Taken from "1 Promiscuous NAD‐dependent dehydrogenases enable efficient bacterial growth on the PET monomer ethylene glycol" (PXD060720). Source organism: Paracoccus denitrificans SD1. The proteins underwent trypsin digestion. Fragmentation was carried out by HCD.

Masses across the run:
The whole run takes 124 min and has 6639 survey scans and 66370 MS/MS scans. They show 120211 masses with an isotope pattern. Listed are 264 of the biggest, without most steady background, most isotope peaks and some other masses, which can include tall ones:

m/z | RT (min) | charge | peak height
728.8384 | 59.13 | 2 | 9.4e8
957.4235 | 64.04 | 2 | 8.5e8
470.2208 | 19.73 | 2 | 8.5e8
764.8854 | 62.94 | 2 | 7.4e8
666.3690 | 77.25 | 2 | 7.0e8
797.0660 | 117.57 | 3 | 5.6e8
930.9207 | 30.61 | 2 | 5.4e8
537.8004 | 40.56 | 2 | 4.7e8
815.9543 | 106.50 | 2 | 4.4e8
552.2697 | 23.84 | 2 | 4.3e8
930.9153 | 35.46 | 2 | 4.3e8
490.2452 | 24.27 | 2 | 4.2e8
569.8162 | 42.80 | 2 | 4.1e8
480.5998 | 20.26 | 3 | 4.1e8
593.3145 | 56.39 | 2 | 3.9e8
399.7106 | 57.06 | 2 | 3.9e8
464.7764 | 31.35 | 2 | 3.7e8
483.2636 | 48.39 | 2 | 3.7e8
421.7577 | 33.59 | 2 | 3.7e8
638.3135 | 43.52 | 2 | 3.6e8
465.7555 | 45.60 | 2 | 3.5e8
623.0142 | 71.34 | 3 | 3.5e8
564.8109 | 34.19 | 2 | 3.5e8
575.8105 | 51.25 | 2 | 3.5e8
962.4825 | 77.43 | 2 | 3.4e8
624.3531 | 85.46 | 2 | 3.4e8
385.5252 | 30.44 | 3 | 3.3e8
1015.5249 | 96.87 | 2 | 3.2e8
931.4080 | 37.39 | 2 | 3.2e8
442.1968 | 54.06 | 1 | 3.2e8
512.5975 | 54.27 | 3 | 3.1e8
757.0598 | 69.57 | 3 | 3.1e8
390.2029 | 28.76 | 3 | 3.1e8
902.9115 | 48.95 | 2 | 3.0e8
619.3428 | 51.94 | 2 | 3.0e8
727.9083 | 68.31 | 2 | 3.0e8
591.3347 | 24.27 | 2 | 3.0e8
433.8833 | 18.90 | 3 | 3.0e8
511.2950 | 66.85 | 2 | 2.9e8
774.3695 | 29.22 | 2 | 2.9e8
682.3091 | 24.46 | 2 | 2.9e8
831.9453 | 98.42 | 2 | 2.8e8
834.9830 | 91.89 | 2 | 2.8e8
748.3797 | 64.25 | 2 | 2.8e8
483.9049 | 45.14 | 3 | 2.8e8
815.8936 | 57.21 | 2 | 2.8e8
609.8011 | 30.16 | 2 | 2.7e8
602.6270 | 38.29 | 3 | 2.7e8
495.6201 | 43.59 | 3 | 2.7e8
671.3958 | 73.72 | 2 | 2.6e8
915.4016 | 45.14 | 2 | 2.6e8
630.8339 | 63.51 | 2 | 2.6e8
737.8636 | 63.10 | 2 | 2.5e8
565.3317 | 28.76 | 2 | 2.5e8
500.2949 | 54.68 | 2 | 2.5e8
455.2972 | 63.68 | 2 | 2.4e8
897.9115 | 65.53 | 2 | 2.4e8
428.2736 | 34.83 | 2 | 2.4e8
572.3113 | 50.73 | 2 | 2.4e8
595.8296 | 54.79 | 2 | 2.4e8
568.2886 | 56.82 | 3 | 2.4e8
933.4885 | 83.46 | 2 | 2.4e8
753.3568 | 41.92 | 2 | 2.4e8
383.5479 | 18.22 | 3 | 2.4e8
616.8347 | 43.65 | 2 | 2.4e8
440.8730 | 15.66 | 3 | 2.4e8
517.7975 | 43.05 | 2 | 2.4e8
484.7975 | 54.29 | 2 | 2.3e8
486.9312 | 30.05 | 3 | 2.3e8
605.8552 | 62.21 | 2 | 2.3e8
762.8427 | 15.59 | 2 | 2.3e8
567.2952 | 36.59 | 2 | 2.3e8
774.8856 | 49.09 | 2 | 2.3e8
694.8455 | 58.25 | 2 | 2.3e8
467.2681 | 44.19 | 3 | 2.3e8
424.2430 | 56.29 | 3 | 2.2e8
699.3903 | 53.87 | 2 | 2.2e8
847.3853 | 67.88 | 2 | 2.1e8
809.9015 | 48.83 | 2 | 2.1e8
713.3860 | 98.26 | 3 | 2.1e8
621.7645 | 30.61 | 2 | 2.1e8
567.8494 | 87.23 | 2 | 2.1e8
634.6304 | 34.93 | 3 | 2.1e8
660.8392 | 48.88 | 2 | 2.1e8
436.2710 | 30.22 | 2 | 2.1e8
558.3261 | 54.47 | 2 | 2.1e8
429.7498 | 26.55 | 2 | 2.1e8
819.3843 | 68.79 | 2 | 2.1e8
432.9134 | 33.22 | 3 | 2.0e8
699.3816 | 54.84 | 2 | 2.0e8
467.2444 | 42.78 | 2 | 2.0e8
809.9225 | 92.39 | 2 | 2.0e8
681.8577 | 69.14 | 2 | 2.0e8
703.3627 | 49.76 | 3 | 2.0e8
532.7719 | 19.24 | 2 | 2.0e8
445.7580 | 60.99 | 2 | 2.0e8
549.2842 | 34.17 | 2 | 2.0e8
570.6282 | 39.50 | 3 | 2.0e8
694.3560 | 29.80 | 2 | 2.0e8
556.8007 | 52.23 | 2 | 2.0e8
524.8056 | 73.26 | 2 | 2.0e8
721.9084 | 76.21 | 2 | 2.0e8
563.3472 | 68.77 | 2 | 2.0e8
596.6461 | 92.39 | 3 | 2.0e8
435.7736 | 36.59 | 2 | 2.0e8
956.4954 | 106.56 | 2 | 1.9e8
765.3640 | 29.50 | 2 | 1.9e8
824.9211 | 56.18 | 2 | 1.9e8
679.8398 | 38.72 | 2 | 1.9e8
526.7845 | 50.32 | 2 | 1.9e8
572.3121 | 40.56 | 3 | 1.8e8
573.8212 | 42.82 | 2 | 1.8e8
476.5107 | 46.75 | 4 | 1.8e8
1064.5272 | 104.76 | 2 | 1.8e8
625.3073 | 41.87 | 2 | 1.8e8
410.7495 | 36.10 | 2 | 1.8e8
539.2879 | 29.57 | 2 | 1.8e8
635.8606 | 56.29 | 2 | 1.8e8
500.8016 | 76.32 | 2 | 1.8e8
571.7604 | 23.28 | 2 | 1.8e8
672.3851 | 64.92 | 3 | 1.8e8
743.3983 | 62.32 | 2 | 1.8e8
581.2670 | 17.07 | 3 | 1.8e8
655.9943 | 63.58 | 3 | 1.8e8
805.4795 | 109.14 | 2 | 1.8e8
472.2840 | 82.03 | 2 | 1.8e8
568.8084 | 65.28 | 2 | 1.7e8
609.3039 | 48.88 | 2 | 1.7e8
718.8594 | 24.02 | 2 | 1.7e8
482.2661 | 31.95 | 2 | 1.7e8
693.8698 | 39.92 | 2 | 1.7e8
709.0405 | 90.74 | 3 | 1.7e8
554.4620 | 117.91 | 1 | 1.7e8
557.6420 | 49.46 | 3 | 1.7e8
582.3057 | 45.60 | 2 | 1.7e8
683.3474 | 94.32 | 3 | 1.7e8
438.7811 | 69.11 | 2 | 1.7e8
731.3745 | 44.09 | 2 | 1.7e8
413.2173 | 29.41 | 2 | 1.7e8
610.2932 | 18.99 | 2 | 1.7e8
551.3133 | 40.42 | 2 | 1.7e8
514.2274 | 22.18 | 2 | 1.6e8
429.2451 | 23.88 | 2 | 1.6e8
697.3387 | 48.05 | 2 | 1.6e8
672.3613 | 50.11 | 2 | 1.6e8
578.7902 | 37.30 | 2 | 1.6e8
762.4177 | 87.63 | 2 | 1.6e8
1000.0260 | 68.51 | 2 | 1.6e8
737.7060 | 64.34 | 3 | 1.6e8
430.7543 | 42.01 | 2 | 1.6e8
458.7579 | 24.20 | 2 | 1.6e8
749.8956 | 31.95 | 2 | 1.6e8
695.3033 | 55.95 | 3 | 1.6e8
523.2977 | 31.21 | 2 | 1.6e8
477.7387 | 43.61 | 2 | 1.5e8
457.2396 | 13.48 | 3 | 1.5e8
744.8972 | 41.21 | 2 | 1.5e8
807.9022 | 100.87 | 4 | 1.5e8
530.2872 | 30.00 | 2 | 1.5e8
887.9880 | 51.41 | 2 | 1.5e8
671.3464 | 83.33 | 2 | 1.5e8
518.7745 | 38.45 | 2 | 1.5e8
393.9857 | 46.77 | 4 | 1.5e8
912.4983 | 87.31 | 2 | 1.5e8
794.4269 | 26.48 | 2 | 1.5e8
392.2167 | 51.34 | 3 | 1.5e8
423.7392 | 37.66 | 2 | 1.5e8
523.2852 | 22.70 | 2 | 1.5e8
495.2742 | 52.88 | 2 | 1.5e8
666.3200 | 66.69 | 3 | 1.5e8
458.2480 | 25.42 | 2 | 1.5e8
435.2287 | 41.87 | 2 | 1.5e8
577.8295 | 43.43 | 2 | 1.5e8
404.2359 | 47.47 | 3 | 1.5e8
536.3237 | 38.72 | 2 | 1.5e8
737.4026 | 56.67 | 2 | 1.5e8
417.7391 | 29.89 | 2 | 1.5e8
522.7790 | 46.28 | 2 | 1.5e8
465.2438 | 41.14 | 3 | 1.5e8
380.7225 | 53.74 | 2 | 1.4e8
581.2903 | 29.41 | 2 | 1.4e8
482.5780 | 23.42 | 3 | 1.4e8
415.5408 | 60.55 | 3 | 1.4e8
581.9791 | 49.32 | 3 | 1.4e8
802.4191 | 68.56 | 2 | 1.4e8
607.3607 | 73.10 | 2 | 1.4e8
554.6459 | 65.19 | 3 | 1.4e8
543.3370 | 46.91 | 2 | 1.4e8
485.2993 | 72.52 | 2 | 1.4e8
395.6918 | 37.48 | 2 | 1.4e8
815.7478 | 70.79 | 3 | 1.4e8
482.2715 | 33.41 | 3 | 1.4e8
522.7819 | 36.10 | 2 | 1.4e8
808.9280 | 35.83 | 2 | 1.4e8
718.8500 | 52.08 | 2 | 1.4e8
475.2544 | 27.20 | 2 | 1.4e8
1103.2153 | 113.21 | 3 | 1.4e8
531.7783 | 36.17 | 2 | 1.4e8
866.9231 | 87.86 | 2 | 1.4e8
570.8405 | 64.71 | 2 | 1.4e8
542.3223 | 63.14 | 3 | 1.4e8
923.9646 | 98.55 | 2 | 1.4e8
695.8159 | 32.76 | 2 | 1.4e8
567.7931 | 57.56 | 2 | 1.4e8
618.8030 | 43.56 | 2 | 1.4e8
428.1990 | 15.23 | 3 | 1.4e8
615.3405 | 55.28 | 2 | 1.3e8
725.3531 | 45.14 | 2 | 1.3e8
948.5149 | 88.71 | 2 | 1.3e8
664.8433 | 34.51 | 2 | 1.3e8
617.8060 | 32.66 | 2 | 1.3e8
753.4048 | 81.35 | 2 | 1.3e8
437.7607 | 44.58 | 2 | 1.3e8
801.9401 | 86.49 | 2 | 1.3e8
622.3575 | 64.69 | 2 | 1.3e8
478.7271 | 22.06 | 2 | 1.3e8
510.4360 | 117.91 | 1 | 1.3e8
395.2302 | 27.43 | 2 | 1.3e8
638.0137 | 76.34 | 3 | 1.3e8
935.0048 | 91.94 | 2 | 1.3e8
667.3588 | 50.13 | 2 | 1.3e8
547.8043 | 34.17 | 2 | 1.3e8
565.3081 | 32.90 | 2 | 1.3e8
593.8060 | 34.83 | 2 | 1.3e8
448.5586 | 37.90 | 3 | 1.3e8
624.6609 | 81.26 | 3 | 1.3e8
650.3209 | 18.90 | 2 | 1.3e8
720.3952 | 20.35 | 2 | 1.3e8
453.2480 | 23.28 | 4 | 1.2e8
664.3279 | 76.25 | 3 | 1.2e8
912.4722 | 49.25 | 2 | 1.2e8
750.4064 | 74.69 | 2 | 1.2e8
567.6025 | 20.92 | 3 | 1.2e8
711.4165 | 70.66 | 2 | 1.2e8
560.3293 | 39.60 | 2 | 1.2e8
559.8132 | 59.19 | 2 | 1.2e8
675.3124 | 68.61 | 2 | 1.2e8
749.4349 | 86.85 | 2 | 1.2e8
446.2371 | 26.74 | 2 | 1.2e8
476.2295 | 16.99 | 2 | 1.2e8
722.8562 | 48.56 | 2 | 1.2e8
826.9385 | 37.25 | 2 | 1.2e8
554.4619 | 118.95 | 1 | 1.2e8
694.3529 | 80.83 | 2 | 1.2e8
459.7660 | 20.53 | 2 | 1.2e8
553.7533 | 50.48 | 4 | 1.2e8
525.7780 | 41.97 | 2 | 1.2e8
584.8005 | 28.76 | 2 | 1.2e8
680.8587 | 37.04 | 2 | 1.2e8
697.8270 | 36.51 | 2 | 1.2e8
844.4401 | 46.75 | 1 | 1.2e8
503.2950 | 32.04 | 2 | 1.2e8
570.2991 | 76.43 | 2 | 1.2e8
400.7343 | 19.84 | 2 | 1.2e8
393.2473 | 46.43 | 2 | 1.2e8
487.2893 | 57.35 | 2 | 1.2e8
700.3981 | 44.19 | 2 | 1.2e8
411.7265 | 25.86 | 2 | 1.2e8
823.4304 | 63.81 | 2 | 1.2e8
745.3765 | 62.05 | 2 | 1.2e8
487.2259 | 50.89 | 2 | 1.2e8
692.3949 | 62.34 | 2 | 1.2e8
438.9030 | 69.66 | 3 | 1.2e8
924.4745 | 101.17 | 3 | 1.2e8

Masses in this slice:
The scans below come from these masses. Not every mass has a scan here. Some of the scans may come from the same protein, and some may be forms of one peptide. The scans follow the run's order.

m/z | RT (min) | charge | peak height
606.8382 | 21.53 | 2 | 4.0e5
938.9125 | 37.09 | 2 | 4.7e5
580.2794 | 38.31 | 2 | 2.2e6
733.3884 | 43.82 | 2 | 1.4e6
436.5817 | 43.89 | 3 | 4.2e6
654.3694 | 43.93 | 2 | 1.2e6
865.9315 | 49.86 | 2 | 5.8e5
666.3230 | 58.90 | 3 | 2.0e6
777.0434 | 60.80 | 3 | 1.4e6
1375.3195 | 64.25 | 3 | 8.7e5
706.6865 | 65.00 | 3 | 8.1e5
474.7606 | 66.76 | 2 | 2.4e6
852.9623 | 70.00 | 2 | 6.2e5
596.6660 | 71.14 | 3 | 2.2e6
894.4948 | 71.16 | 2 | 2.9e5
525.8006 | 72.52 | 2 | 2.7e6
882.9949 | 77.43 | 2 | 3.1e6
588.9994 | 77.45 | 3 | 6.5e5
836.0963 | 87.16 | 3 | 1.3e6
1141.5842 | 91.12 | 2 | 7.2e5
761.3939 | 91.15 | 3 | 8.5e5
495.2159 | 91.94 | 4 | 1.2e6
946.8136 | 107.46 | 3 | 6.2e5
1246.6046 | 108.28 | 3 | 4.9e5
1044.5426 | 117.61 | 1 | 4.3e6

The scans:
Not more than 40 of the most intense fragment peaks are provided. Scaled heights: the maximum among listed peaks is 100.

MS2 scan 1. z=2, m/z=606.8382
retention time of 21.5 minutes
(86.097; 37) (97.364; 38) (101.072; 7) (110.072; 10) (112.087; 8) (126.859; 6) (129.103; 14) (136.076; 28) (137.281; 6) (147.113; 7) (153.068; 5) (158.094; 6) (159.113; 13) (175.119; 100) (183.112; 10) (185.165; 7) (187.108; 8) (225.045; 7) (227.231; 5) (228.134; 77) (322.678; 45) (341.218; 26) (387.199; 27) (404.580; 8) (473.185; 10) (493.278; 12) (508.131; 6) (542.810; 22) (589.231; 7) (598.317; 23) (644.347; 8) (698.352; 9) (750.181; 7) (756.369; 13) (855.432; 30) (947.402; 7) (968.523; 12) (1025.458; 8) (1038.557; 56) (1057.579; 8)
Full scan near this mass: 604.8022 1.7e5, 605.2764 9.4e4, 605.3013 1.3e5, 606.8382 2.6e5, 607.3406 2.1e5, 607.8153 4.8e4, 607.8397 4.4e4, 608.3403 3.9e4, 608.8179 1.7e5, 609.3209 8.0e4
ID: GAVLVETRPDR (95%)
From: Adenine DNA glycosylase (Pden_2097, A1B3U5)
Ion assignments:
(86.097; 37)[L/I immonium] (97.364; 38)[unknown] (101.072; 7)[a2] (110.072; 10)[unknown] (112.087; 8)[R-17 immonium] (126.859; 6)[unknown] (129.103; 14)[unknown] (136.076; 28)[unknown] (137.281; 6)[unknown] (147.113; 7)[unknown] (153.068; 5)[unknown] (158.094; 6)[y1-17] (159.113; 13)[unknown] (175.119; 100)[y1] (183.112; 10)[unknown] (185.165; 7)[unknown] (187.108; 8)[unknown] (225.045; 7)[unknown] (227.231; 5)[unknown] (228.134; 77)[b3] (322.678; 45)[y5^2+] (341.218; 26)[b4] (387.199; 27)[y3] (404.580; 8)[unknown] (473.185; 10)[unknown] (493.278; 12)[y8^2+] (508.131; 6)[unknown] (542.810; 22)[y9^2+] (589.231; 7)[unknown] (598.317; 23)[unknown] (644.347; 8)[y5] (698.352; 9)[unknown] (750.181; 7)[unknown] (756.369; 13)[y6-17] (855.432; 30)[y7-17] (947.402; 7)[unknown] (968.523; 12)[y8-17] (1025.458; 8)[unknown] (1038.557; 56)[b10] (1057.579; 8)[unknown]

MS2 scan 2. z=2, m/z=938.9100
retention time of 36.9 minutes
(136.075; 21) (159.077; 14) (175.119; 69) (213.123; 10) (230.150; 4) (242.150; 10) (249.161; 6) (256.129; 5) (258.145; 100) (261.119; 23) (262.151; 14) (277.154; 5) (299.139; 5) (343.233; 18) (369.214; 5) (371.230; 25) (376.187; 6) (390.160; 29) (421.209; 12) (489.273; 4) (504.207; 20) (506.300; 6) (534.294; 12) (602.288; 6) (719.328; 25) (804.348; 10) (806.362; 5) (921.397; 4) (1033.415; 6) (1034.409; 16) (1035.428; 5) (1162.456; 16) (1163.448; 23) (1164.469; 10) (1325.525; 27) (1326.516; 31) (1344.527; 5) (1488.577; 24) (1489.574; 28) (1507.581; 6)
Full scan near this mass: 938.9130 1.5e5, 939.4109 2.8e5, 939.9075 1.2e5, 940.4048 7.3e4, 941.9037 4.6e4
ID: no peptide assigned

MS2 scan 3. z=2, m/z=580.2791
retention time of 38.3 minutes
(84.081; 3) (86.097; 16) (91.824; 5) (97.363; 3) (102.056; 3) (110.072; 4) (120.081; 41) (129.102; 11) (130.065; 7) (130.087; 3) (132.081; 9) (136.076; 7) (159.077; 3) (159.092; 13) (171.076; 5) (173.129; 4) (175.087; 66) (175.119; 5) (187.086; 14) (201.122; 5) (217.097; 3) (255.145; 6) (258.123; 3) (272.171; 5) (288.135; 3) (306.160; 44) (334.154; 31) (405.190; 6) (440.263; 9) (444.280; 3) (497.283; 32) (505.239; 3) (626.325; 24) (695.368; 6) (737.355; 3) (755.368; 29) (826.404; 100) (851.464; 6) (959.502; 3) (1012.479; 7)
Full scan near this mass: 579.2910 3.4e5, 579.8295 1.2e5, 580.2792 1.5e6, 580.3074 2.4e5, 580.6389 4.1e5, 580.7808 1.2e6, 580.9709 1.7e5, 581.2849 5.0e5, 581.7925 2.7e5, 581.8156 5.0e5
ID: FWAEEGPAPR (99%)
From: Multisubunit potassium/proton antiporter, PhaD subunit (Pden_1287, A1B1J8)
Ion assignments:
(84.081; 3)[unknown] (86.097; 16)[unknown] (91.824; 5)[unknown] (97.363; 3)[unknown] (102.056; 3)[E immonium] (110.072; 4)[unknown] (120.081; 41)[F immonium] (129.102; 11)[unknown] (130.065; 7)[unknown] (130.087; 3)[unknown] (132.081; 9)[unknown] (136.076; 7)[unknown] (159.077; 3)[unknown] (159.092; 13)[W immonium] (171.076; 5)[unknown] (173.129; 4)[unknown] (175.087; 66)[unknown] (175.119; 5)[y1] (187.086; 14)[unknown] (201.122; 5)[unknown] (217.097; 3)[unknown] (255.145; 6)[y2-17] (258.123; 3)[internal WA] (272.171; 5)[y2] (288.135; 3)[unknown] (306.160; 44)[a2] (334.154; 31)[b2] (405.190; 6)[b3] (440.263; 9)[y4] (444.280; 3)[unknown] (497.283; 32)[y5] (505.239; 3)[unknown] (626.325; 24)[y6] (695.368; 6)[unknown] (737.355; 3)[y7-18] (755.368; 29)[y7] (826.404; 100)[y8] (851.464; 6)[unknown] (959.502; 3)[unknown] (1012.479; 7)[y9]

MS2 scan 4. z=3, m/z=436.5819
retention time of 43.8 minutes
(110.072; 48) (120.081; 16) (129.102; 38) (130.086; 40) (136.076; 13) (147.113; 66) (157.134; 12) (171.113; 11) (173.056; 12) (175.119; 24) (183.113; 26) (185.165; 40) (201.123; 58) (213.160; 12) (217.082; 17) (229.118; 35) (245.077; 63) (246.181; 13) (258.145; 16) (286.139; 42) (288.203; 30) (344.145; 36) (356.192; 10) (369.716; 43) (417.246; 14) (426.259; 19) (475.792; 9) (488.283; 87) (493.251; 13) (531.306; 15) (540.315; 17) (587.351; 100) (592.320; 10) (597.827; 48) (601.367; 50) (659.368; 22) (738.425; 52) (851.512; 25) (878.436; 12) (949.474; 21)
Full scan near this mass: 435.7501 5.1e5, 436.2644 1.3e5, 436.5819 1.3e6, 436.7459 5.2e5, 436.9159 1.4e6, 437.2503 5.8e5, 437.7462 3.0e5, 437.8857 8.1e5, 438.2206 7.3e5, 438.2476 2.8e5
ID: LDEVLHGINAVK (98%)
From: ABC transporter related protein (Pden_0730, A1AZZ8)
Ion assignments:
(110.072; 48)[H immonium] (120.081; 16)[unknown] (129.102; 38)[y1-18] (130.086; 40)[y1-17] (136.076; 13)[unknown] (147.113; 66)[y1] (157.134; 12)[unknown] (171.113; 11)[internal GI] (173.056; 12)[unknown] (175.119; 24)[unknown] (183.113; 26)[unknown] (185.165; 40)[internal VL-28] (201.123; 58)[a2] (213.160; 12)[internal VL] (217.082; 17)[internal DE-28] (229.118; 35)[b2] (245.077; 63)[internal DE] (246.181; 13)[y2] (258.145; 16)[unknown] (286.139; 42)[unknown] (288.203; 30)[unknown] (344.145; 36)[internal DEV] (356.192; 10)[internal GINA] (369.716; 43)[y7^2+] (417.246; 14)[unknown] (426.259; 19)[y8^2+] (475.792; 9)[y9^2+] (488.283; 87)[unknown] (493.251; 13)[unknown] (531.306; 15)[y10-18^2+] (540.315; 17)[y10^2+] (587.351; 100)[unknown] (592.320; 10)[unknown] (597.827; 48)[y11^2+] (601.367; 50)[y6] (659.368; 22)[unknown] (738.425; 52)[y7] (851.512; 25)[y8] (878.436; 12)[unknown] (949.474; 21)[unknown]

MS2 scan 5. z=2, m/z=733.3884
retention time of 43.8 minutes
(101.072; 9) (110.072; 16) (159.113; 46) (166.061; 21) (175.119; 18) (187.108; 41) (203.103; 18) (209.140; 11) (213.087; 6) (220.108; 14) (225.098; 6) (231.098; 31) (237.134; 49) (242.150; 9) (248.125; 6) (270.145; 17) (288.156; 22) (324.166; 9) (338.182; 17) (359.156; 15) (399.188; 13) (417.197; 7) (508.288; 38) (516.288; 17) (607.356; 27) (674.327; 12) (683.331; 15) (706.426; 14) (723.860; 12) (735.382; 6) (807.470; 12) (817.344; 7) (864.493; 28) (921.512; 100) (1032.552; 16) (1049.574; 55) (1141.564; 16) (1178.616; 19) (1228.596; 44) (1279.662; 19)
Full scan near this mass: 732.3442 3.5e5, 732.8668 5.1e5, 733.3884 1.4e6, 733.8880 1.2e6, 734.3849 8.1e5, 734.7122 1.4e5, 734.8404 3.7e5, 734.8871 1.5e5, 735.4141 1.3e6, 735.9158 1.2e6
ID: SVTEQGGTVVGLYR (99%)
From: Multisubunit potassium/proton antiporter, PhaD subunit (Pden_1287, A1B1J8)
Ion assignments:
(101.072; 9)[Q immonium] (110.072; 16)[unknown] (159.113; 46)[a2] (166.061; 21)[unknown] (175.119; 18)[y1] (187.108; 41)[b2] (203.103; 18)[internal TE-28] (209.140; 11)[unknown] (213.087; 6)[internal TE-18] (220.108; 14)[unknown] (225.098; 6)[unknown] (231.098; 31)[internal TE] (237.134; 49)[unknown] (242.150; 9)[unknown] (248.125; 6)[unknown] (270.145; 17)[b3-18] (288.156; 22)[b3] (324.166; 9)[unknown] (338.182; 17)[y2] (359.156; 15)[internal TEQ] (399.188; 13)[b4-18] (417.197; 7)[b4] (508.288; 38)[y4] (516.288; 17)[y10-18^2+] (607.356; 27)[y5] (674.327; 12)[unknown] (683.331; 15)[unknown] (706.426; 14)[y6] (723.860; 12)[unknown] (735.382; 6)[unknown] (807.470; 12)[y7] (817.344; 7)[unknown] (864.493; 28)[y8] (921.512; 100)[y9] (1032.552; 16)[y10-17] (1049.574; 55)[y10] (1141.564; 16)[unknown] (1178.616; 19)[y11] (1228.596; 44)[unknown] (1279.662; 19)[y12]

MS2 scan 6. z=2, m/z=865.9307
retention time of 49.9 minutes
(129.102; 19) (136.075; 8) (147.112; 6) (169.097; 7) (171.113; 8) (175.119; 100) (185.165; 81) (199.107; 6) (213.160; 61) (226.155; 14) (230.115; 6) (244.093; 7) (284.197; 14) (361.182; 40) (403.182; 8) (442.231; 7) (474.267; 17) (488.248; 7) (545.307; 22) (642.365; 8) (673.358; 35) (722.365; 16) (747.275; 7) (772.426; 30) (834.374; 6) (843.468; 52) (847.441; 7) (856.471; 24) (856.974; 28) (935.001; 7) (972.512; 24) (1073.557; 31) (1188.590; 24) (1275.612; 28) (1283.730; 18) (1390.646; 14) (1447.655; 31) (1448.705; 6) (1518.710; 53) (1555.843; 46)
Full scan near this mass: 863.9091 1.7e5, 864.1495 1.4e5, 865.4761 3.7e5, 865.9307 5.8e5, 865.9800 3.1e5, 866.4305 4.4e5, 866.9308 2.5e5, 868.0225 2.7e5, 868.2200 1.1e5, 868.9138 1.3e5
ID: LVAGDSDTEAVQAIADR (99%)
From: Cytochrome c-type biogenesis protein (Pden_3978, A1B950)
Ion assignments:
(129.102; 19)[unknown] (136.075; 8)[unknown] (147.112; 6)[unknown] (169.097; 7)[unknown] (171.113; 8)[internal VA] (175.119; 100)[y1] (185.165; 81)[a2] (199.107; 6)[unknown] (213.160; 61)[b2] (226.155; 14)[unknown] (230.115; 6)[unknown] (244.093; 7)[internal AGD] (284.197; 14)[b3] (361.182; 40)[y3] (403.182; 8)[unknown] (442.231; 7)[unknown] (474.267; 17)[y4] (488.248; 7)[unknown] (545.307; 22)[y5] (642.365; 8)[unknown] (673.358; 35)[y6] (722.365; 16)[unknown] (747.275; 7)[unknown] (772.426; 30)[y7] (834.374; 6)[unknown] (843.468; 52)[y8] (847.441; 7)[unknown] (856.471; 24)[unknown] (856.974; 28)[unknown] (935.001; 7)[unknown] (972.512; 24)[y9] (1073.557; 31)[y10] (1188.590; 24)[y11] (1275.612; 28)[y12] (1283.730; 18)[unknown] (1390.646; 14)[y13] (1447.655; 31)[y14] (1448.705; 6)[unknown] (1518.710; 53)[y15] (1555.843; 46)[unknown]

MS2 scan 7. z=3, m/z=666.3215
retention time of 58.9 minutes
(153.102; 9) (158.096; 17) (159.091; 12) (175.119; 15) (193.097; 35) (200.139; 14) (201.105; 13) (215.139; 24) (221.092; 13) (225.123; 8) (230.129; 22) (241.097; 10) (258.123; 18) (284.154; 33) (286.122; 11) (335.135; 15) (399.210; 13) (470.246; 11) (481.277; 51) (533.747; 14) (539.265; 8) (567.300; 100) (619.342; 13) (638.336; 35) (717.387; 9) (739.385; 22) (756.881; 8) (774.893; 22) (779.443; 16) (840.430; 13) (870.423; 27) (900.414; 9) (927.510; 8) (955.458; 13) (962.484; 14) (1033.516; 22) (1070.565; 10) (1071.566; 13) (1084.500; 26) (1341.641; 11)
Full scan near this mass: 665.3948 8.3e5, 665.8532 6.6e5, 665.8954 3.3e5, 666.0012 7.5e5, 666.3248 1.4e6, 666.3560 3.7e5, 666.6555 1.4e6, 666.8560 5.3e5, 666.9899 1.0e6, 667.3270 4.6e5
ID: WAPMGLGTVEDTTAPASHR (99%)
From: Multisubunit potassium/proton antiporter, PhaD subunit (Pden_1287, A1B1J8)
Ion assignments:
(153.102; 9)[unknown] (158.096; 17)[unknown] (159.091; 12)[W immonium] (175.119; 15)[y1] (193.097; 35)[unknown] (200.139; 14)[unknown] (201.105; 13)[unknown] (215.139; 24)[unknown] (221.092; 13)[unknown] (225.123; 8)[unknown] (230.129; 22)[a2] (241.097; 10)[unknown] (258.123; 18)[b2] (284.154; 33)[y5^2+] (286.122; 11)[internal PMG] (335.135; 15)[unknown] (399.210; 13)[y3] (470.246; 11)[y4] (481.277; 51)[unknown] (533.747; 14)[y10-18^2+] (539.265; 8)[unknown] (567.300; 100)[y5] (619.342; 13)[unknown] (638.336; 35)[y6] (717.387; 9)[unknown] (739.385; 22)[y7] (756.881; 8)[unknown] (774.893; 22)[unknown] (779.443; 16)[unknown] (840.430; 13)[y8] (870.423; 27)[y17^2+] (900.414; 9)[unknown] (927.510; 8)[unknown] (955.458; 13)[y9] (962.484; 14)[unknown] (1033.516; 22)[unknown] (1070.565; 10)[unknown] (1071.566; 13)[unknown] (1084.500; 26)[y10] (1341.641; 11)[y13]

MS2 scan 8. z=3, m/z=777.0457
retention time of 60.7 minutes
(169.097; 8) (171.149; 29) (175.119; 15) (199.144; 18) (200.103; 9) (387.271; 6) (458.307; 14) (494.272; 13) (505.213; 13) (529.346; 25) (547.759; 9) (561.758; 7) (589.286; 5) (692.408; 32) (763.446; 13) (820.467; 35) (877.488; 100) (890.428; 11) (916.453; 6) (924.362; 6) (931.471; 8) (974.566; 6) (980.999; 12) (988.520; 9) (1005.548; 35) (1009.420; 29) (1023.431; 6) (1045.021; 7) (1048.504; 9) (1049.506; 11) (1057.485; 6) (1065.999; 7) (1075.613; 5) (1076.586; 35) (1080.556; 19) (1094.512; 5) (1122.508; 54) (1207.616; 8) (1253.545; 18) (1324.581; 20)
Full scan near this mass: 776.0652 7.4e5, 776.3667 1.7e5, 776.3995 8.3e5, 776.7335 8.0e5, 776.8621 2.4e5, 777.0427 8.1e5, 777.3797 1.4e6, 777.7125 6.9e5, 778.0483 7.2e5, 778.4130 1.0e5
ID: VVEEGDHDQLMAQGGAYAALVR (99%)
From: ABC transporter related protein (Pden_0730, A1AZZ8)
Ion assignments:
(169.097; 8)[unknown] (171.149; 29)[a2] (175.119; 15)[y1] (199.144; 18)[b2] (200.103; 9)[internal AQ] (387.271; 6)[y3] (458.307; 14)[y4] (494.272; 13)[unknown] (505.213; 13)[b9^2+] (529.346; 25)[y5] (547.759; 9)[unknown] (561.758; 7)[b10^2+] (589.286; 5)[unknown] (692.408; 32)[y6] (763.446; 13)[y7] (820.467; 35)[y8] (877.488; 100)[y9] (890.428; 11)[unknown] (916.453; 6)[unknown] (924.362; 6)[unknown] (931.471; 8)[unknown] (974.566; 6)[unknown] (980.999; 12)[unknown] (988.520; 9)[y10-17] (1005.548; 35)[y10] (1009.420; 29)[b9] (1023.431; 6)[unknown] (1045.021; 7)[unknown] (1048.504; 9)[unknown] (1049.506; 11)[unknown] (1057.485; 6)[y20-17^2+] (1065.999; 7)[y20^2+] (1075.613; 5)[unknown] (1076.586; 35)[y11] (1080.556; 19)[unknown] (1094.512; 5)[a10] (1122.508; 54)[b10] (1207.616; 8)[y12] (1253.545; 18)[b11] (1324.581; 20)[b12]

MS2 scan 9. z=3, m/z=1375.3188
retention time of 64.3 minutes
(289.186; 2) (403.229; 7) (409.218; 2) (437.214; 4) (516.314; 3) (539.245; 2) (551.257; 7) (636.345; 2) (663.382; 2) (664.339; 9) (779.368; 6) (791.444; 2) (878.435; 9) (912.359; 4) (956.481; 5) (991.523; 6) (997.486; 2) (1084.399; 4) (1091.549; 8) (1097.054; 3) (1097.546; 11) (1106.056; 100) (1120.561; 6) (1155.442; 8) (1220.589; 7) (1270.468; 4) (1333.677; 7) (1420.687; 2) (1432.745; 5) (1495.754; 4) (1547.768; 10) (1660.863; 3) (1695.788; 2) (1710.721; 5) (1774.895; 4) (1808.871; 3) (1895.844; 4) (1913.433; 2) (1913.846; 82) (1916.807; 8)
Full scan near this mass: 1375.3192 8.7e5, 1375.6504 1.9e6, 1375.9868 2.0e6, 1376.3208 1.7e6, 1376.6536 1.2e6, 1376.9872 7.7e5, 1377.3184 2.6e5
ID: unknown

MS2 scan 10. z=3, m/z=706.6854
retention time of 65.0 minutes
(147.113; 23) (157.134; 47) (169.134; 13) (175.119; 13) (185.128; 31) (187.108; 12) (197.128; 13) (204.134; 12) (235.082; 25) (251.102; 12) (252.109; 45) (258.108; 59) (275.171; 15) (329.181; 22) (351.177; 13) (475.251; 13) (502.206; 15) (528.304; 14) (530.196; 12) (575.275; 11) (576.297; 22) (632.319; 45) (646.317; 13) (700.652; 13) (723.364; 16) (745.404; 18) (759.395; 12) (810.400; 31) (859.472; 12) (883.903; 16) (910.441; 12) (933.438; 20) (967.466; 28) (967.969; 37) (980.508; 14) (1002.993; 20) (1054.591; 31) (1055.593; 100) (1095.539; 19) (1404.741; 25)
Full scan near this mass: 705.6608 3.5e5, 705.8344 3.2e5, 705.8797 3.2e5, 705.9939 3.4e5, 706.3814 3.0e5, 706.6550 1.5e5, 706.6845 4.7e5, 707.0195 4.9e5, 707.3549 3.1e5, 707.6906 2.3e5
ID: LAYDNHPVLN(+0.98)GLSFTAEAGK (99%)
From: ABC transporter related protein (Pden_0730, A1AZZ8)
Ion assignments:
(147.113; 23)[y1] (157.134; 47)[a2] (169.134; 13)[unknown] (175.119; 13)[unknown] (185.128; 31)[b2] (187.108; 12)[y2-17] (197.128; 13)[unknown] (204.134; 12)[y2] (235.082; 25)[unknown] (251.102; 12)[unknown] (252.109; 45)[unknown] (258.108; 59)[internal EAG] (275.171; 15)[y3] (329.181; 22)[unknown] (351.177; 13)[unknown] (475.251; 13)[y5] (502.206; 15)[unknown] (528.304; 14)[unknown] (530.196; 12)[internal YDNH] (575.275; 11)[unknown] (576.297; 22)[y6] (632.319; 45)[unknown] (646.317; 13)[b12-17^2+] (700.652; 13)[unknown] (723.364; 16)[y7] (745.404; 18)[unknown] (759.395; 12)[unknown] (810.400; 31)[y8] (859.472; 12)[unknown] (883.903; 16)[unknown] (910.441; 12)[b8] (933.438; 20)[unknown] (967.466; 28)[y18^2+] (967.969; 37)[y18^2+ 13C] (980.508; 14)[y10] (1002.993; 20)[y19^2+] (1054.591; 31)[unknown] (1055.593; 100)[unknown] (1095.539; 19)[y11] (1404.741; 25)[y14]

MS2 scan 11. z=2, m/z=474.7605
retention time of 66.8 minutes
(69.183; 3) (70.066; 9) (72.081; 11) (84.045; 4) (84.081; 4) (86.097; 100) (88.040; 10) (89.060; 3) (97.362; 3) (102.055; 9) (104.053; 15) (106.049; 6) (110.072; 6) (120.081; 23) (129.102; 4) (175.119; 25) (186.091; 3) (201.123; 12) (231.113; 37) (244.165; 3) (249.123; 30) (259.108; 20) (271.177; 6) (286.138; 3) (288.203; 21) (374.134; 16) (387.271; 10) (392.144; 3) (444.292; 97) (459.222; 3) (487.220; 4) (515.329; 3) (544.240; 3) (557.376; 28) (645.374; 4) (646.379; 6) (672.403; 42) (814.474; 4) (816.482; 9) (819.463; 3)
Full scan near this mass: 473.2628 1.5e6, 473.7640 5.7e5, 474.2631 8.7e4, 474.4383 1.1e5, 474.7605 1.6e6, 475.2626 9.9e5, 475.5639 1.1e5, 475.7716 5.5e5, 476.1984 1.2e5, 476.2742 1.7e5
ID: EFDLGVLR (99%)
From: ABC transporter related protein (Pden_0730, A1AZZ8)
Ion assignments:
(69.183; 3)[unknown] (70.066; 9)[unknown] (72.081; 11)[V immonium] (84.045; 4)[E-18 immonium] (84.081; 4)[unknown] (86.097; 100)[L/I immonium] (88.040; 10)[D immonium] (89.060; 3)[unknown] (97.362; 3)[unknown] (102.055; 9)[a1] (104.053; 15)[unknown] (106.049; 6)[unknown] (110.072; 6)[unknown] (120.081; 23)[F immonium] (129.102; 4)[unknown] (175.119; 25)[y1] (186.091; 3)[unknown] (201.123; 12)[unknown] (231.113; 37)[unknown] (244.165; 3)[unknown] (249.123; 30)[a2] (259.108; 20)[b2-18] (271.177; 6)[y2-17] (286.138; 3)[internal DLG] (288.203; 21)[y2] (374.134; 16)[b3-18] (387.271; 10)[y3] (392.144; 3)[b3] (444.292; 97)[y4] (459.222; 3)[unknown] (487.220; 4)[b4-18] (515.329; 3)[unknown] (544.240; 3)[b5-18] (557.376; 28)[y5] (645.374; 4)[unknown] (646.379; 6)[unknown] (672.403; 42)[y6] (814.474; 4)[unknown] (816.482; 9)[unknown] (819.463; 3)[unknown]

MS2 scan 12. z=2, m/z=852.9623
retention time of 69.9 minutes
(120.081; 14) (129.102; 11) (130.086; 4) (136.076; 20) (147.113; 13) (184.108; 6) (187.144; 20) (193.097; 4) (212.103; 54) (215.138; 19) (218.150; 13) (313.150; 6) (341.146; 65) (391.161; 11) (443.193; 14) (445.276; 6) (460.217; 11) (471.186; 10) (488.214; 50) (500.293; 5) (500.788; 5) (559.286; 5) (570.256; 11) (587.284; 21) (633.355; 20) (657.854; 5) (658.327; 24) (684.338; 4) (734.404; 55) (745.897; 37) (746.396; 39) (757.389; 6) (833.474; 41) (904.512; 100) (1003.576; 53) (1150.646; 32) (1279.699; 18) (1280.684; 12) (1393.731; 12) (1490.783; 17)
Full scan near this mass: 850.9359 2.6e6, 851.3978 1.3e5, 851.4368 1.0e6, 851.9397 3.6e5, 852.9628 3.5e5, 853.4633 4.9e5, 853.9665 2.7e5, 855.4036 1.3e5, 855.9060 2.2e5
ID: LTPNEFVAVTSTNIAK (99%)
From: D-hydantoinase/dihydropyrimidinase (Pden_1112, A1B126)
Ion assignments:
(120.081; 14)[F immonium] (129.102; 11)[y1-18] (130.086; 4)[y1-17] (136.076; 20)[unknown] (147.113; 13)[y1] (184.108; 6)[internal PN-28] (187.144; 20)[a2] (193.097; 4)[unknown] (212.103; 54)[internal PN] (215.138; 19)[b2] (218.150; 13)[y2] (313.150; 6)[internal TPN] (341.146; 65)[internal PNE] (391.161; 11)[internal NEF] (443.193; 14)[unknown] (445.276; 6)[y4] (460.217; 11)[unknown] (471.186; 10)[unknown] (488.214; 50)[internal PNEF] (500.293; 5)[unknown] (500.788; 5)[unknown] (559.286; 5)[unknown] (570.256; 11)[unknown] (587.284; 21)[internal PNEFV] (633.355; 20)[y6] (657.854; 5)[unknown] (658.327; 24)[unknown] (684.338; 4)[b6-18] (734.404; 55)[y7] (745.897; 37)[y14^2+] (746.396; 39)[y14^2+ 13C] (757.389; 6)[unknown] (833.474; 41)[y8] (904.512; 100)[y9] (1003.576; 53)[y10] (1150.646; 32)[y11] (1279.699; 18)[y12] (1280.684; 12)[unknown] (1393.731; 12)[y13] (1490.783; 17)[y14]

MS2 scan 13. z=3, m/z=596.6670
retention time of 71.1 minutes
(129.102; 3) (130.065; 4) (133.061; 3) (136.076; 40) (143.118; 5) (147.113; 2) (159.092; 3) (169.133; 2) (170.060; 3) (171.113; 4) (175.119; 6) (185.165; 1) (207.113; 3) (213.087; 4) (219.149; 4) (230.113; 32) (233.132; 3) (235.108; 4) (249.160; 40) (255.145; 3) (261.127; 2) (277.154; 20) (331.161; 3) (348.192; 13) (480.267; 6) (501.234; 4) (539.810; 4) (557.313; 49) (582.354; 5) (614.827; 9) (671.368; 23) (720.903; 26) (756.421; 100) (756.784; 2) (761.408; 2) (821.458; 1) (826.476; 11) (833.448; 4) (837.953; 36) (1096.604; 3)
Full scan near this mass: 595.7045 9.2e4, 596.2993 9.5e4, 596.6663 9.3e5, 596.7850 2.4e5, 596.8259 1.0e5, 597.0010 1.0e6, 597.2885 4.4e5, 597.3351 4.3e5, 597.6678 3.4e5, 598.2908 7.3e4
ID: IYAVLDMRPTIVSGPR (99%)
From: ABC transporter related protein (Pden_0730, A1AZZ8)
Ion assignments:
(129.102; 3)[unknown] (130.065; 4)[unknown] (133.061; 3)[unknown] (136.076; 40)[Y immonium] (143.118; 5)[internal AV-28] (147.113; 2)[unknown] (159.092; 3)[unknown] (169.133; 2)[unknown] (170.060; 3)[unknown] (171.113; 4)[internal AV] (175.119; 6)[y1] (185.165; 1)[unknown] (207.113; 3)[internal YA-28] (213.087; 4)[unknown] (219.149; 4)[unknown] (230.113; 32)[unknown] (233.132; 3)[unknown] (235.108; 4)[internal YA] (249.160; 40)[a2] (255.145; 3)[y2-17] (261.127; 2)[unknown] (277.154; 20)[b2] (331.161; 3)[unknown] (348.192; 13)[b3] (480.267; 6)[unknown] (501.234; 4)[unknown] (539.810; 4)[unknown] (557.313; 49)[y10^2+] (582.354; 5)[unknown] (614.827; 9)[y11^2+] (671.368; 23)[y12^2+] (720.903; 26)[y13^2+] (756.421; 100)[y14^2+] (756.784; 2)[unknown] (761.408; 2)[unknown] (821.458; 1)[unknown] (826.476; 11)[y8] (833.448; 4)[unknown] (837.953; 36)[y15^2+] (1096.604; 3)[unknown]

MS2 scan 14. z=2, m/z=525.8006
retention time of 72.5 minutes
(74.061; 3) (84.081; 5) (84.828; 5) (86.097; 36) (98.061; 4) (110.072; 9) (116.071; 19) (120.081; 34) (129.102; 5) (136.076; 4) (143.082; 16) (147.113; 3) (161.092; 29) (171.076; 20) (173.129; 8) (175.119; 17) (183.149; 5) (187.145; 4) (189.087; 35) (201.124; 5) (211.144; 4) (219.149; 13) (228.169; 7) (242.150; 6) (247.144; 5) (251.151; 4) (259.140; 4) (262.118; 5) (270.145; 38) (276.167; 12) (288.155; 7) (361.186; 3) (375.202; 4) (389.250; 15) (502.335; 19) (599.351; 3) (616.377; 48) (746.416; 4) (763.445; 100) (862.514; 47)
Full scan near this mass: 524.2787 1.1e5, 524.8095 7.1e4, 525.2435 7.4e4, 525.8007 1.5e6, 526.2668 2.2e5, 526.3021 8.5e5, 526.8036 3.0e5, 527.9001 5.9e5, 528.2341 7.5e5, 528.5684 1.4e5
ID: STVFNLLTR (99%)
From: ABC transporter related protein (Pden_0730, A1AZZ8)
Ion assignments:
(74.061; 3)[T immonium] (84.081; 5)[unknown] (84.828; 5)[unknown] (86.097; 36)[L/I immonium] (98.061; 4)[unknown] (110.072; 9)[unknown] (116.071; 19)[unknown] (120.081; 34)[F immonium] (129.102; 5)[unknown] (136.076; 4)[unknown] (143.082; 16)[unknown] (147.113; 3)[unknown] (161.092; 29)[a2] (171.076; 20)[b2-18] (173.129; 8)[internal TV-28] (175.119; 17)[y1] (183.149; 5)[unknown] (187.145; 4)[unknown] (189.087; 35)[b2] (201.124; 5)[internal TV] (211.144; 4)[unknown] (219.149; 13)[internal VF-28] (228.169; 7)[unknown] (242.150; 6)[unknown] (247.144; 5)[internal VF] (251.151; 4)[unknown] (259.140; 4)[y2-17] (262.118; 5)[internal FN] (270.145; 38)[b3-18] (276.167; 12)[y2] (288.155; 7)[b3] (361.186; 3)[internal VFN] (375.202; 4)[internal FNL] (389.250; 15)[y3] (502.335; 19)[y4] (599.351; 3)[y5-17] (616.377; 48)[y5] (746.416; 4)[y6-17] (763.445; 100)[y6] (862.514; 47)[y7]

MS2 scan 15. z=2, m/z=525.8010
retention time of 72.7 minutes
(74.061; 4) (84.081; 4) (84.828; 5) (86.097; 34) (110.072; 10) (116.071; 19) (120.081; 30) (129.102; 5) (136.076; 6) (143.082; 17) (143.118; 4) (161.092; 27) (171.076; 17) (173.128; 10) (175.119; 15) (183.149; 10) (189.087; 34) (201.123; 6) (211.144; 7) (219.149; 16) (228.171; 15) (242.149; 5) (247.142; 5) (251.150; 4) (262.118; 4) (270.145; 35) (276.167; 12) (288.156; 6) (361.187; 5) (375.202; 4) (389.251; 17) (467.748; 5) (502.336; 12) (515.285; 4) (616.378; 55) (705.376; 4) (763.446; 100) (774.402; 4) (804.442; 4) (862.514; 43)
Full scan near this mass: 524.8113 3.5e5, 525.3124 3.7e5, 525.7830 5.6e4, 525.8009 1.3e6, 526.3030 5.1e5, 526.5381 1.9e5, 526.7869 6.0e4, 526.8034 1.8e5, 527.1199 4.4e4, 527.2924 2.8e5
The same precursor as scan 14 and at about the same time. Recurring here: that scan's b3, y1, y2, y3, y4, y5, y6 and y7.
ID: STVFNLLTR (99%)
From: ABC transporter related protein (Pden_0730, A1AZZ8)
Ion assignments:
(74.061; 4)[T immonium] (84.081; 4)[unknown] (84.828; 5)[unknown] (86.097; 34)[L/I immonium] (110.072; 10)[unknown] (116.071; 19)[unknown] (120.081; 30)[F immonium] (129.102; 5)[unknown] (136.076; 6)[unknown] (143.082; 17)[unknown] (143.118; 4)[unknown] (161.092; 27)[a2] (171.076; 17)[b2-18] (173.128; 10)[internal TV-28] (175.119; 15)[y1] (183.149; 10)[unknown] (189.087; 34)[b2] (201.123; 6)[internal TV] (211.144; 7)[unknown] (219.149; 16)[internal VF-28] (228.171; 15)[unknown] (242.149; 5)[unknown] (247.142; 5)[internal VF] (251.150; 4)[unknown] (262.118; 4)[internal FN] (270.145; 35)[b3-18] (276.167; 12)[y2] (288.156; 6)[b3] (361.187; 5)[internal VFN] (375.202; 4)[internal FNL] (389.251; 17)[y3] (467.748; 5)[unknown] (502.336; 12)[y4] (515.285; 4)[unknown] (616.378; 55)[y5] (705.376; 4)[unknown] (763.446; 100)[y6] (774.402; 4)[unknown] (804.442; 4)[unknown] (862.514; 43)[y7]

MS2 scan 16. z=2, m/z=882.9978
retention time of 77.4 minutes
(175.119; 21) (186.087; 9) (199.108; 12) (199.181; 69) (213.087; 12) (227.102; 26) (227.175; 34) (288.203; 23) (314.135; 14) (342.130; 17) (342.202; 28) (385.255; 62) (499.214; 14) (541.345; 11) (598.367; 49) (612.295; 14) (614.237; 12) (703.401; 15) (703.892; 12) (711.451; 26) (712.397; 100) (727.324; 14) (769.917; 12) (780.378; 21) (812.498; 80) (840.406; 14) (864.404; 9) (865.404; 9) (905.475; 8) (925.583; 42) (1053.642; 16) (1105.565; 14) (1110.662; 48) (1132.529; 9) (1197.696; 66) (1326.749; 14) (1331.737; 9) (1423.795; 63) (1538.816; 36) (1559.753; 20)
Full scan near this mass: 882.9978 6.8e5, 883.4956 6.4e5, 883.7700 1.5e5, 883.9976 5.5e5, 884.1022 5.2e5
ID: LIDPESGQITLGGVPLR (99%)
From: ABC transporter related protein (Pden_0730, A1AZZ8)
Ion assignments:
(175.119; 21)[y1] (186.087; 9)[internal GQ] (199.108; 12)[internal PE-28] (199.181; 69)[a2] (213.087; 12)[internal DP] (227.102; 26)[internal PE] (227.175; 34)[b2] (288.203; 23)[y2] (314.135; 14)[internal PES] (342.130; 17)[internal DPE] (342.202; 28)[b3] (385.255; 62)[y3] (499.214; 14)[internal PESGQ] (541.345; 11)[y5] (598.367; 49)[y6] (612.295; 14)[internal PESGQI] (614.237; 12)[unknown] (703.401; 15)[unknown] (703.892; 12)[y14-17^2+] (711.451; 26)[y7] (712.397; 100)[y14^2+] (727.324; 14)[unknown] (769.917; 12)[y15^2+] (780.378; 21)[unknown] (812.498; 80)[y8] (840.406; 14)[b8] (864.404; 9)[unknown] (865.404; 9)[unknown] (905.475; 8)[unknown] (925.583; 42)[y9] (1053.642; 16)[y10] (1105.565; 14)[unknown] (1110.662; 48)[y11] (1132.529; 9)[unknown] (1197.696; 66)[y12] (1326.749; 14)[unknown] (1331.737; 9)[unknown] (1423.795; 63)[y14] (1538.816; 36)[y15] (1559.753; 20)[unknown]

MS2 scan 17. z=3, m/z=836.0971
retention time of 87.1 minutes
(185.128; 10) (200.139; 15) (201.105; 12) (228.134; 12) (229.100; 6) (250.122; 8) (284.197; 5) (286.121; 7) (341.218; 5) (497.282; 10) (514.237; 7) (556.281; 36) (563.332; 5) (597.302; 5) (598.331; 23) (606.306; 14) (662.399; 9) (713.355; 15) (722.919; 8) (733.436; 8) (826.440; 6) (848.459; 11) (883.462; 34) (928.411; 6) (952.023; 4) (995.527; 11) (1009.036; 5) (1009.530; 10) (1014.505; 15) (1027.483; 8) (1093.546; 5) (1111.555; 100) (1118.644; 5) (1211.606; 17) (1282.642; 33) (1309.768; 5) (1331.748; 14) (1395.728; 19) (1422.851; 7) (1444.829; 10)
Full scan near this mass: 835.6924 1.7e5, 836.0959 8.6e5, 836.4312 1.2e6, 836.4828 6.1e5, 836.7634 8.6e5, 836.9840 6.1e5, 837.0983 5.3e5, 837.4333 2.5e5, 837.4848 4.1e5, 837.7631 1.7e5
ID: AIVAAHVADFTDALPMGLDTPAGPR (99%)
From: ABC transporter related protein (Pden_0730, A1AZZ8)
Ion assignments:
(185.128; 10)[b2] (200.139; 15)[unknown] (201.105; 12)[internal PM-28] (228.134; 12)[unknown] (229.100; 6)[internal PM] (250.122; 8)[unknown] (284.197; 5)[b3] (286.121; 7)[internal PMG] (341.218; 5)[unknown] (497.282; 10)[y5] (514.237; 7)[unknown] (556.281; 36)[y11^2+] (563.332; 5)[b6] (597.302; 5)[b12-18^2+] (598.331; 23)[y6] (606.306; 14)[b12^2+] (662.399; 9)[b7] (713.355; 15)[y7] (722.919; 8)[unknown] (733.436; 8)[b8] (826.440; 6)[y8] (848.459; 11)[b9] (883.462; 34)[y9] (928.411; 6)[unknown] (952.023; 4)[unknown] (995.527; 11)[b10] (1009.036; 5)[unknown] (1009.530; 10)[unknown] (1014.505; 15)[y10] (1027.483; 8)[unknown] (1093.546; 5)[y11-18] (1111.555; 100)[y11] (1118.644; 5)[unknown] (1211.606; 17)[b12] (1282.642; 33)[b13] (1309.768; 5)[unknown] (1331.748; 14)[unknown] (1395.728; 19)[b14] (1422.851; 7)[unknown] (1444.829; 10)[unknown]

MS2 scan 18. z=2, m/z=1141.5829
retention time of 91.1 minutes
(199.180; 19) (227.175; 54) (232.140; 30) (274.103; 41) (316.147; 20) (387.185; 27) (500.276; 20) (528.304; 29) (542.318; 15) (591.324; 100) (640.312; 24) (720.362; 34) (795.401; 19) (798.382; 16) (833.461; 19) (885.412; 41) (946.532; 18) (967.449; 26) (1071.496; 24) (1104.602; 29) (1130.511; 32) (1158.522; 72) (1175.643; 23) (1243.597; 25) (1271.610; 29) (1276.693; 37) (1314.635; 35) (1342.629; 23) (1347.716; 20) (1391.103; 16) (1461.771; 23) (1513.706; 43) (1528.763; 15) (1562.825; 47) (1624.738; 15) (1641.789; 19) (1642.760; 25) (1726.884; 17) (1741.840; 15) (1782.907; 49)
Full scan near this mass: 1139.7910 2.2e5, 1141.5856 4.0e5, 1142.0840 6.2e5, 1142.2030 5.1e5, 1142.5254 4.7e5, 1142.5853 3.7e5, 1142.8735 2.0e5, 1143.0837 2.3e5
ID: SDALLGYTNATASALLEPGVYR (99%)
From: Multisubunit potassium/proton antiporter, PhaD subunit (Pden_1287, A1B1J8)
Ion assignments:
(199.180; 19)[internal LL-28] (227.175; 54)[internal LL] (232.140; 30)[unknown] (274.103; 41)[b3] (316.147; 20)[unknown] (387.185; 27)[b4] (500.276; 20)[b5] (528.304; 29)[unknown] (542.318; 15)[unknown] (591.324; 100)[y5] (640.312; 24)[unknown] (720.362; 34)[b7] (795.401; 19)[unknown] (798.382; 16)[unknown] (833.461; 19)[y7] (885.412; 41)[unknown] (946.532; 18)[y8] (967.449; 26)[unknown] (1071.496; 24)[unknown] (1104.602; 29)[y10] (1130.511; 32)[unknown] (1158.522; 72)[unknown] (1175.643; 23)[y11] (1243.597; 25)[unknown] (1271.610; 29)[unknown] (1276.693; 37)[y12] (1314.635; 35)[unknown] (1342.629; 23)[unknown] (1347.716; 20)[y13] (1391.103; 16)[unknown] (1461.771; 23)[y14] (1513.706; 43)[unknown] (1528.763; 15)[unknown] (1562.825; 47)[b16] (1624.738; 15)[unknown] (1641.789; 19)[unknown] (1642.760; 25)[unknown] (1726.884; 17)[unknown] (1741.840; 15)[unknown] (1782.907; 49)[y17]

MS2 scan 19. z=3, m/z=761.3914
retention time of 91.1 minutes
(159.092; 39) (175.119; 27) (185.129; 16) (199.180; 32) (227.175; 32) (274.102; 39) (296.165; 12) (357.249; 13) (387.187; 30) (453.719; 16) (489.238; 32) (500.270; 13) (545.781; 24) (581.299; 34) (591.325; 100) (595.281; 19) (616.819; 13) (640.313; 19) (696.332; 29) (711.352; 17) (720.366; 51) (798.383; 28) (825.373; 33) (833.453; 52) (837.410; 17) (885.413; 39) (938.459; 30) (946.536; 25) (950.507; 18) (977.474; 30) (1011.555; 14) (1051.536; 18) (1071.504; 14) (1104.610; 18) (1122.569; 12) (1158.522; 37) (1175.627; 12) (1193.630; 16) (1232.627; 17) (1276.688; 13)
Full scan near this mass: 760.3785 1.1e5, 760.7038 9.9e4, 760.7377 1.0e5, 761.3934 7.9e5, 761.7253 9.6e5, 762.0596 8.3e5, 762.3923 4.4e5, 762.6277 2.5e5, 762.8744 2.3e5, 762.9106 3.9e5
Same neutral mass as scan 18, in a different charge state and at about the same time. Shared peaks include scan 18's b5, b7, y5, y7, y8, y10, y11 and y12.
ID: SDALLGYTNATASALLEPGVYR (99%)
From: Multisubunit potassium/proton antiporter, PhaD subunit (Pden_1287, A1B1J8)
Ion assignments:
(159.092; 39)[unknown] (175.119; 27)[y1] (185.129; 16)[unknown] (199.180; 32)[unknown] (227.175; 32)[unknown] (274.102; 39)[b3] (296.165; 12)[y5^2+] (357.249; 13)[unknown] (387.187; 30)[b4] (453.719; 16)[unknown] (489.238; 32)[unknown] (500.270; 13)[b5] (545.781; 24)[unknown] (581.299; 34)[unknown] (591.325; 100)[y5] (595.281; 19)[unknown] (616.819; 13)[unknown] (640.313; 19)[unknown] (696.332; 29)[unknown] (711.352; 17)[unknown] (720.366; 51)[b7] (798.383; 28)[unknown] (825.373; 33)[unknown] (833.453; 52)[y7] (837.410; 17)[unknown] (885.413; 39)[unknown] (938.459; 30)[unknown] (946.536; 25)[y8] (950.507; 18)[unknown] (977.474; 30)[unknown] (1011.555; 14)[unknown] (1051.536; 18)[unknown] (1071.504; 14)[unknown] (1104.610; 18)[y10] (1122.569; 12)[unknown] (1158.522; 37)[unknown] (1175.627; 12)[y11] (1193.630; 16)[unknown] (1232.627; 17)[unknown] (1276.688; 13)[y12]

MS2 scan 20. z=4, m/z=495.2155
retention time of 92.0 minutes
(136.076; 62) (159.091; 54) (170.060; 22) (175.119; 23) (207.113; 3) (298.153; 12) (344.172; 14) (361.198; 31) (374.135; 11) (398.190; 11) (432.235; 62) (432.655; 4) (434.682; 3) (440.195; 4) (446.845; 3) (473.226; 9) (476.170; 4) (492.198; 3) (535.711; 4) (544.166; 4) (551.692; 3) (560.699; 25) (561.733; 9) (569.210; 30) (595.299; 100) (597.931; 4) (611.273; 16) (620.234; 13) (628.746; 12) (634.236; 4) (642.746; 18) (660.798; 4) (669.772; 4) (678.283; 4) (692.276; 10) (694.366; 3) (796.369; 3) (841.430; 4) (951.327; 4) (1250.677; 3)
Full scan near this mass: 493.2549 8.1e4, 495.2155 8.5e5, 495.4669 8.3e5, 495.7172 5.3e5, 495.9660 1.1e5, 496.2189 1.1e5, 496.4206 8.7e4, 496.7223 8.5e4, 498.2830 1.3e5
ID: not identified

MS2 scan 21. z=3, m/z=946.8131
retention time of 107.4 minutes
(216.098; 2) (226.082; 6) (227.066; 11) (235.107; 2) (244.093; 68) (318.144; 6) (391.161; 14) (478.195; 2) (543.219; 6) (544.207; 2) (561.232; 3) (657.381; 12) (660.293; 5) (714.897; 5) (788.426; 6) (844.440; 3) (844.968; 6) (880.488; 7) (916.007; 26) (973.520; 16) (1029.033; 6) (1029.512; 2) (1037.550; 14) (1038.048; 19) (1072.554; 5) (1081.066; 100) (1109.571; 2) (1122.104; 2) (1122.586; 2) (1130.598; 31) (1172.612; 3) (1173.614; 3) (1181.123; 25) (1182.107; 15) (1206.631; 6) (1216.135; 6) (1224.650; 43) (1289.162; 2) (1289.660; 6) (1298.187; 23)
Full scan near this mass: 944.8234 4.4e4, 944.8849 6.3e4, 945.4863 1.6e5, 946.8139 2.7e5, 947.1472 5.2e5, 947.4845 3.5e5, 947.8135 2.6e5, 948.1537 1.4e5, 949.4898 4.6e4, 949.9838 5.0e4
ID: DQFSTVSQDAALFDETLRENILLGR (99%)
From: ABC transporter related protein (Pden_0730, A1AZZ8)
Ion assignments:
(216.098; 2)[a2] (226.082; 6)[b2-18] (227.066; 11)[b2-17] (235.107; 2)[internal FS] (244.093; 68)[b2] (318.144; 6)[unknown] (391.161; 14)[b3] (478.195; 2)[b4] (543.219; 6)[unknown] (544.207; 2)[unknown] (561.232; 3)[b5-18] (657.381; 12)[y11^2+] (660.293; 5)[b6-18] (714.897; 5)[y12^2+] (788.426; 6)[y13^2+] (844.440; 3)[unknown] (844.968; 6)[y14^2+] (880.488; 7)[y15^2+] (916.007; 26)[y16^2+] (973.520; 16)[y17^2+] (1029.033; 6)[y18-17^2+] (1029.512; 2)[unknown] (1037.550; 14)[y18^2+] (1038.048; 19)[y18^2+ 13C] (1072.554; 5)[y19-17^2+] (1081.066; 100)[y19^2+] (1109.571; 2)[unknown] (1122.104; 2)[unknown] (1122.586; 2)[unknown] (1130.598; 31)[y20^2+] (1172.612; 3)[y21-17^2+] (1173.614; 3)[unknown] (1181.123; 25)[y21^2+] (1182.107; 15)[unknown] (1206.631; 6)[unknown] (1216.135; 6)[y22-17^2+] (1224.650; 43)[y22^2+] (1289.162; 2)[y23-18^2+] (1289.660; 6)[y23-17^2+] (1298.187; 23)[unknown]

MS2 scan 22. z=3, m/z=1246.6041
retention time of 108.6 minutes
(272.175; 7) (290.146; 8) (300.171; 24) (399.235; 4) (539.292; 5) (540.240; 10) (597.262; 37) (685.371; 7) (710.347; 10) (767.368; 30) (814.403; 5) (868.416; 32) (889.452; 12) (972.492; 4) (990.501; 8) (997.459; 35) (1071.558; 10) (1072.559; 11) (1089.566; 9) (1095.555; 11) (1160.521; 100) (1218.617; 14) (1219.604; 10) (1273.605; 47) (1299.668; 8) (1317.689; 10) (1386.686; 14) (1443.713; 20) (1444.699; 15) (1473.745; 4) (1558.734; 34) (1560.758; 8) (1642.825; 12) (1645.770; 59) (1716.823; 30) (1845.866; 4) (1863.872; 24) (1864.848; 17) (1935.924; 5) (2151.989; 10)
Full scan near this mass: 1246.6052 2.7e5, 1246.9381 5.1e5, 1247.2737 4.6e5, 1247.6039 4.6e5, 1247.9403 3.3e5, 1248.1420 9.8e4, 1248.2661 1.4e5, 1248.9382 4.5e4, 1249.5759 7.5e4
ID: unassigned

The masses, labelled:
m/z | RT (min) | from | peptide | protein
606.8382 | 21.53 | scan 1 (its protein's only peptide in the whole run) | GAVLVETRPDR | Adenine DNA glycosylase (A1B3U5) (rests on one peptide)
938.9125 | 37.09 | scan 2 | unknown | -
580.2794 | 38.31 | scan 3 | FWAEEGPAPR | Multisubunit potassium/proton antiporter, PhaD subunit (A1B1J8)
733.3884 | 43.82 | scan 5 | SVTEQGGTVVGLYR | Multisubunit potassium/proton antiporter, PhaD subunit (A1B1J8)
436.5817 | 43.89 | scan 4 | LDEVLHGINAVK | ABC transporter related protein (A1AZZ8)
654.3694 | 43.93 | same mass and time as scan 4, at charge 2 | LDEVLHGINAVK | ABC transporter related protein (A1AZZ8)
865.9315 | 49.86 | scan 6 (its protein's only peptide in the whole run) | LVAGDSDTEAVQAIADR | Cytochrome c-type biogenesis protein (A1B950) (rests on one peptide)
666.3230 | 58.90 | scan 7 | WAPMGLGTVEDTTAPASHR | Multisubunit potassium/proton antiporter, PhaD subunit (A1B1J8)
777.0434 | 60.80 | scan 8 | VVEEGDHDQLMAQGGAYAALVR | ABC transporter related protein (A1AZZ8)
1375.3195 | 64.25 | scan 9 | unknown | -
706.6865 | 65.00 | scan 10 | LAYDNHPVLN(+0.98)GLSFTAEAGK | ABC transporter related protein (A1AZZ8)
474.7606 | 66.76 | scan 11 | EFDLGVLR | ABC transporter related protein (A1AZZ8)
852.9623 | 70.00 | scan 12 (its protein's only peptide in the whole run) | LTPNEFVAVTSTNIAK | D-hydantoinase/dihydropyrimidinase (A1B126) (rests on one peptide)
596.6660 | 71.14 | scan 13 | IYAVLDMRPTIVSGPR | ABC transporter related protein (A1AZZ8)
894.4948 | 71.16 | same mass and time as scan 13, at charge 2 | IYAVLDMRPTIVSGPR | ABC transporter related protein (A1AZZ8)
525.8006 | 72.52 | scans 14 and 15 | STVFNLLTR | ABC transporter related protein (A1AZZ8)
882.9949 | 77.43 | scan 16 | LIDPESGQITLGGVPLR | ABC transporter related protein (A1AZZ8)
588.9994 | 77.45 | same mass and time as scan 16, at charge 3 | LIDPESGQITLGGVPLR | ABC transporter related protein (A1AZZ8)
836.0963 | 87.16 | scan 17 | AIVAAHVADFTDALPMGLDTPAGPR | ABC transporter related protein (A1AZZ8)
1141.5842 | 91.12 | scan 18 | SDALLGYTNATASALLEPGVYR | Multisubunit potassium/proton antiporter, PhaD subunit (A1B1J8)
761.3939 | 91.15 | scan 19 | SDALLGYTNATASALLEPGVYR | Multisubunit potassium/proton antiporter, PhaD subunit (A1B1J8)
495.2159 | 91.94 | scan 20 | unknown | -
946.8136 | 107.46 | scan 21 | DQFSTVSQDAALFDETLRENILLGR | ABC transporter related protein (A1AZZ8)
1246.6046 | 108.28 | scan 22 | unknown | -
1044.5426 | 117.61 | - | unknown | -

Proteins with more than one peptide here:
- Scans 3, 5, 7, 18 and 19: 4 peptides of Multisubunit potassium/proton antiporter, PhaD subunit (Pden_1287, A1B1J8). These scans cover residues 60-73, 391-409, 487-496 and 519-540 of its 576 residues.
- Scans 4, 8, 10, 11, 13, 14, 15, 16, 17 and 21: 9 peptides of ABC transporter related protein (Pden_0730, A1AZZ8). These scans cover residues 207-218, 318-333, 349-368, 381-439, 449-473 and 552-573 of its 579 residues.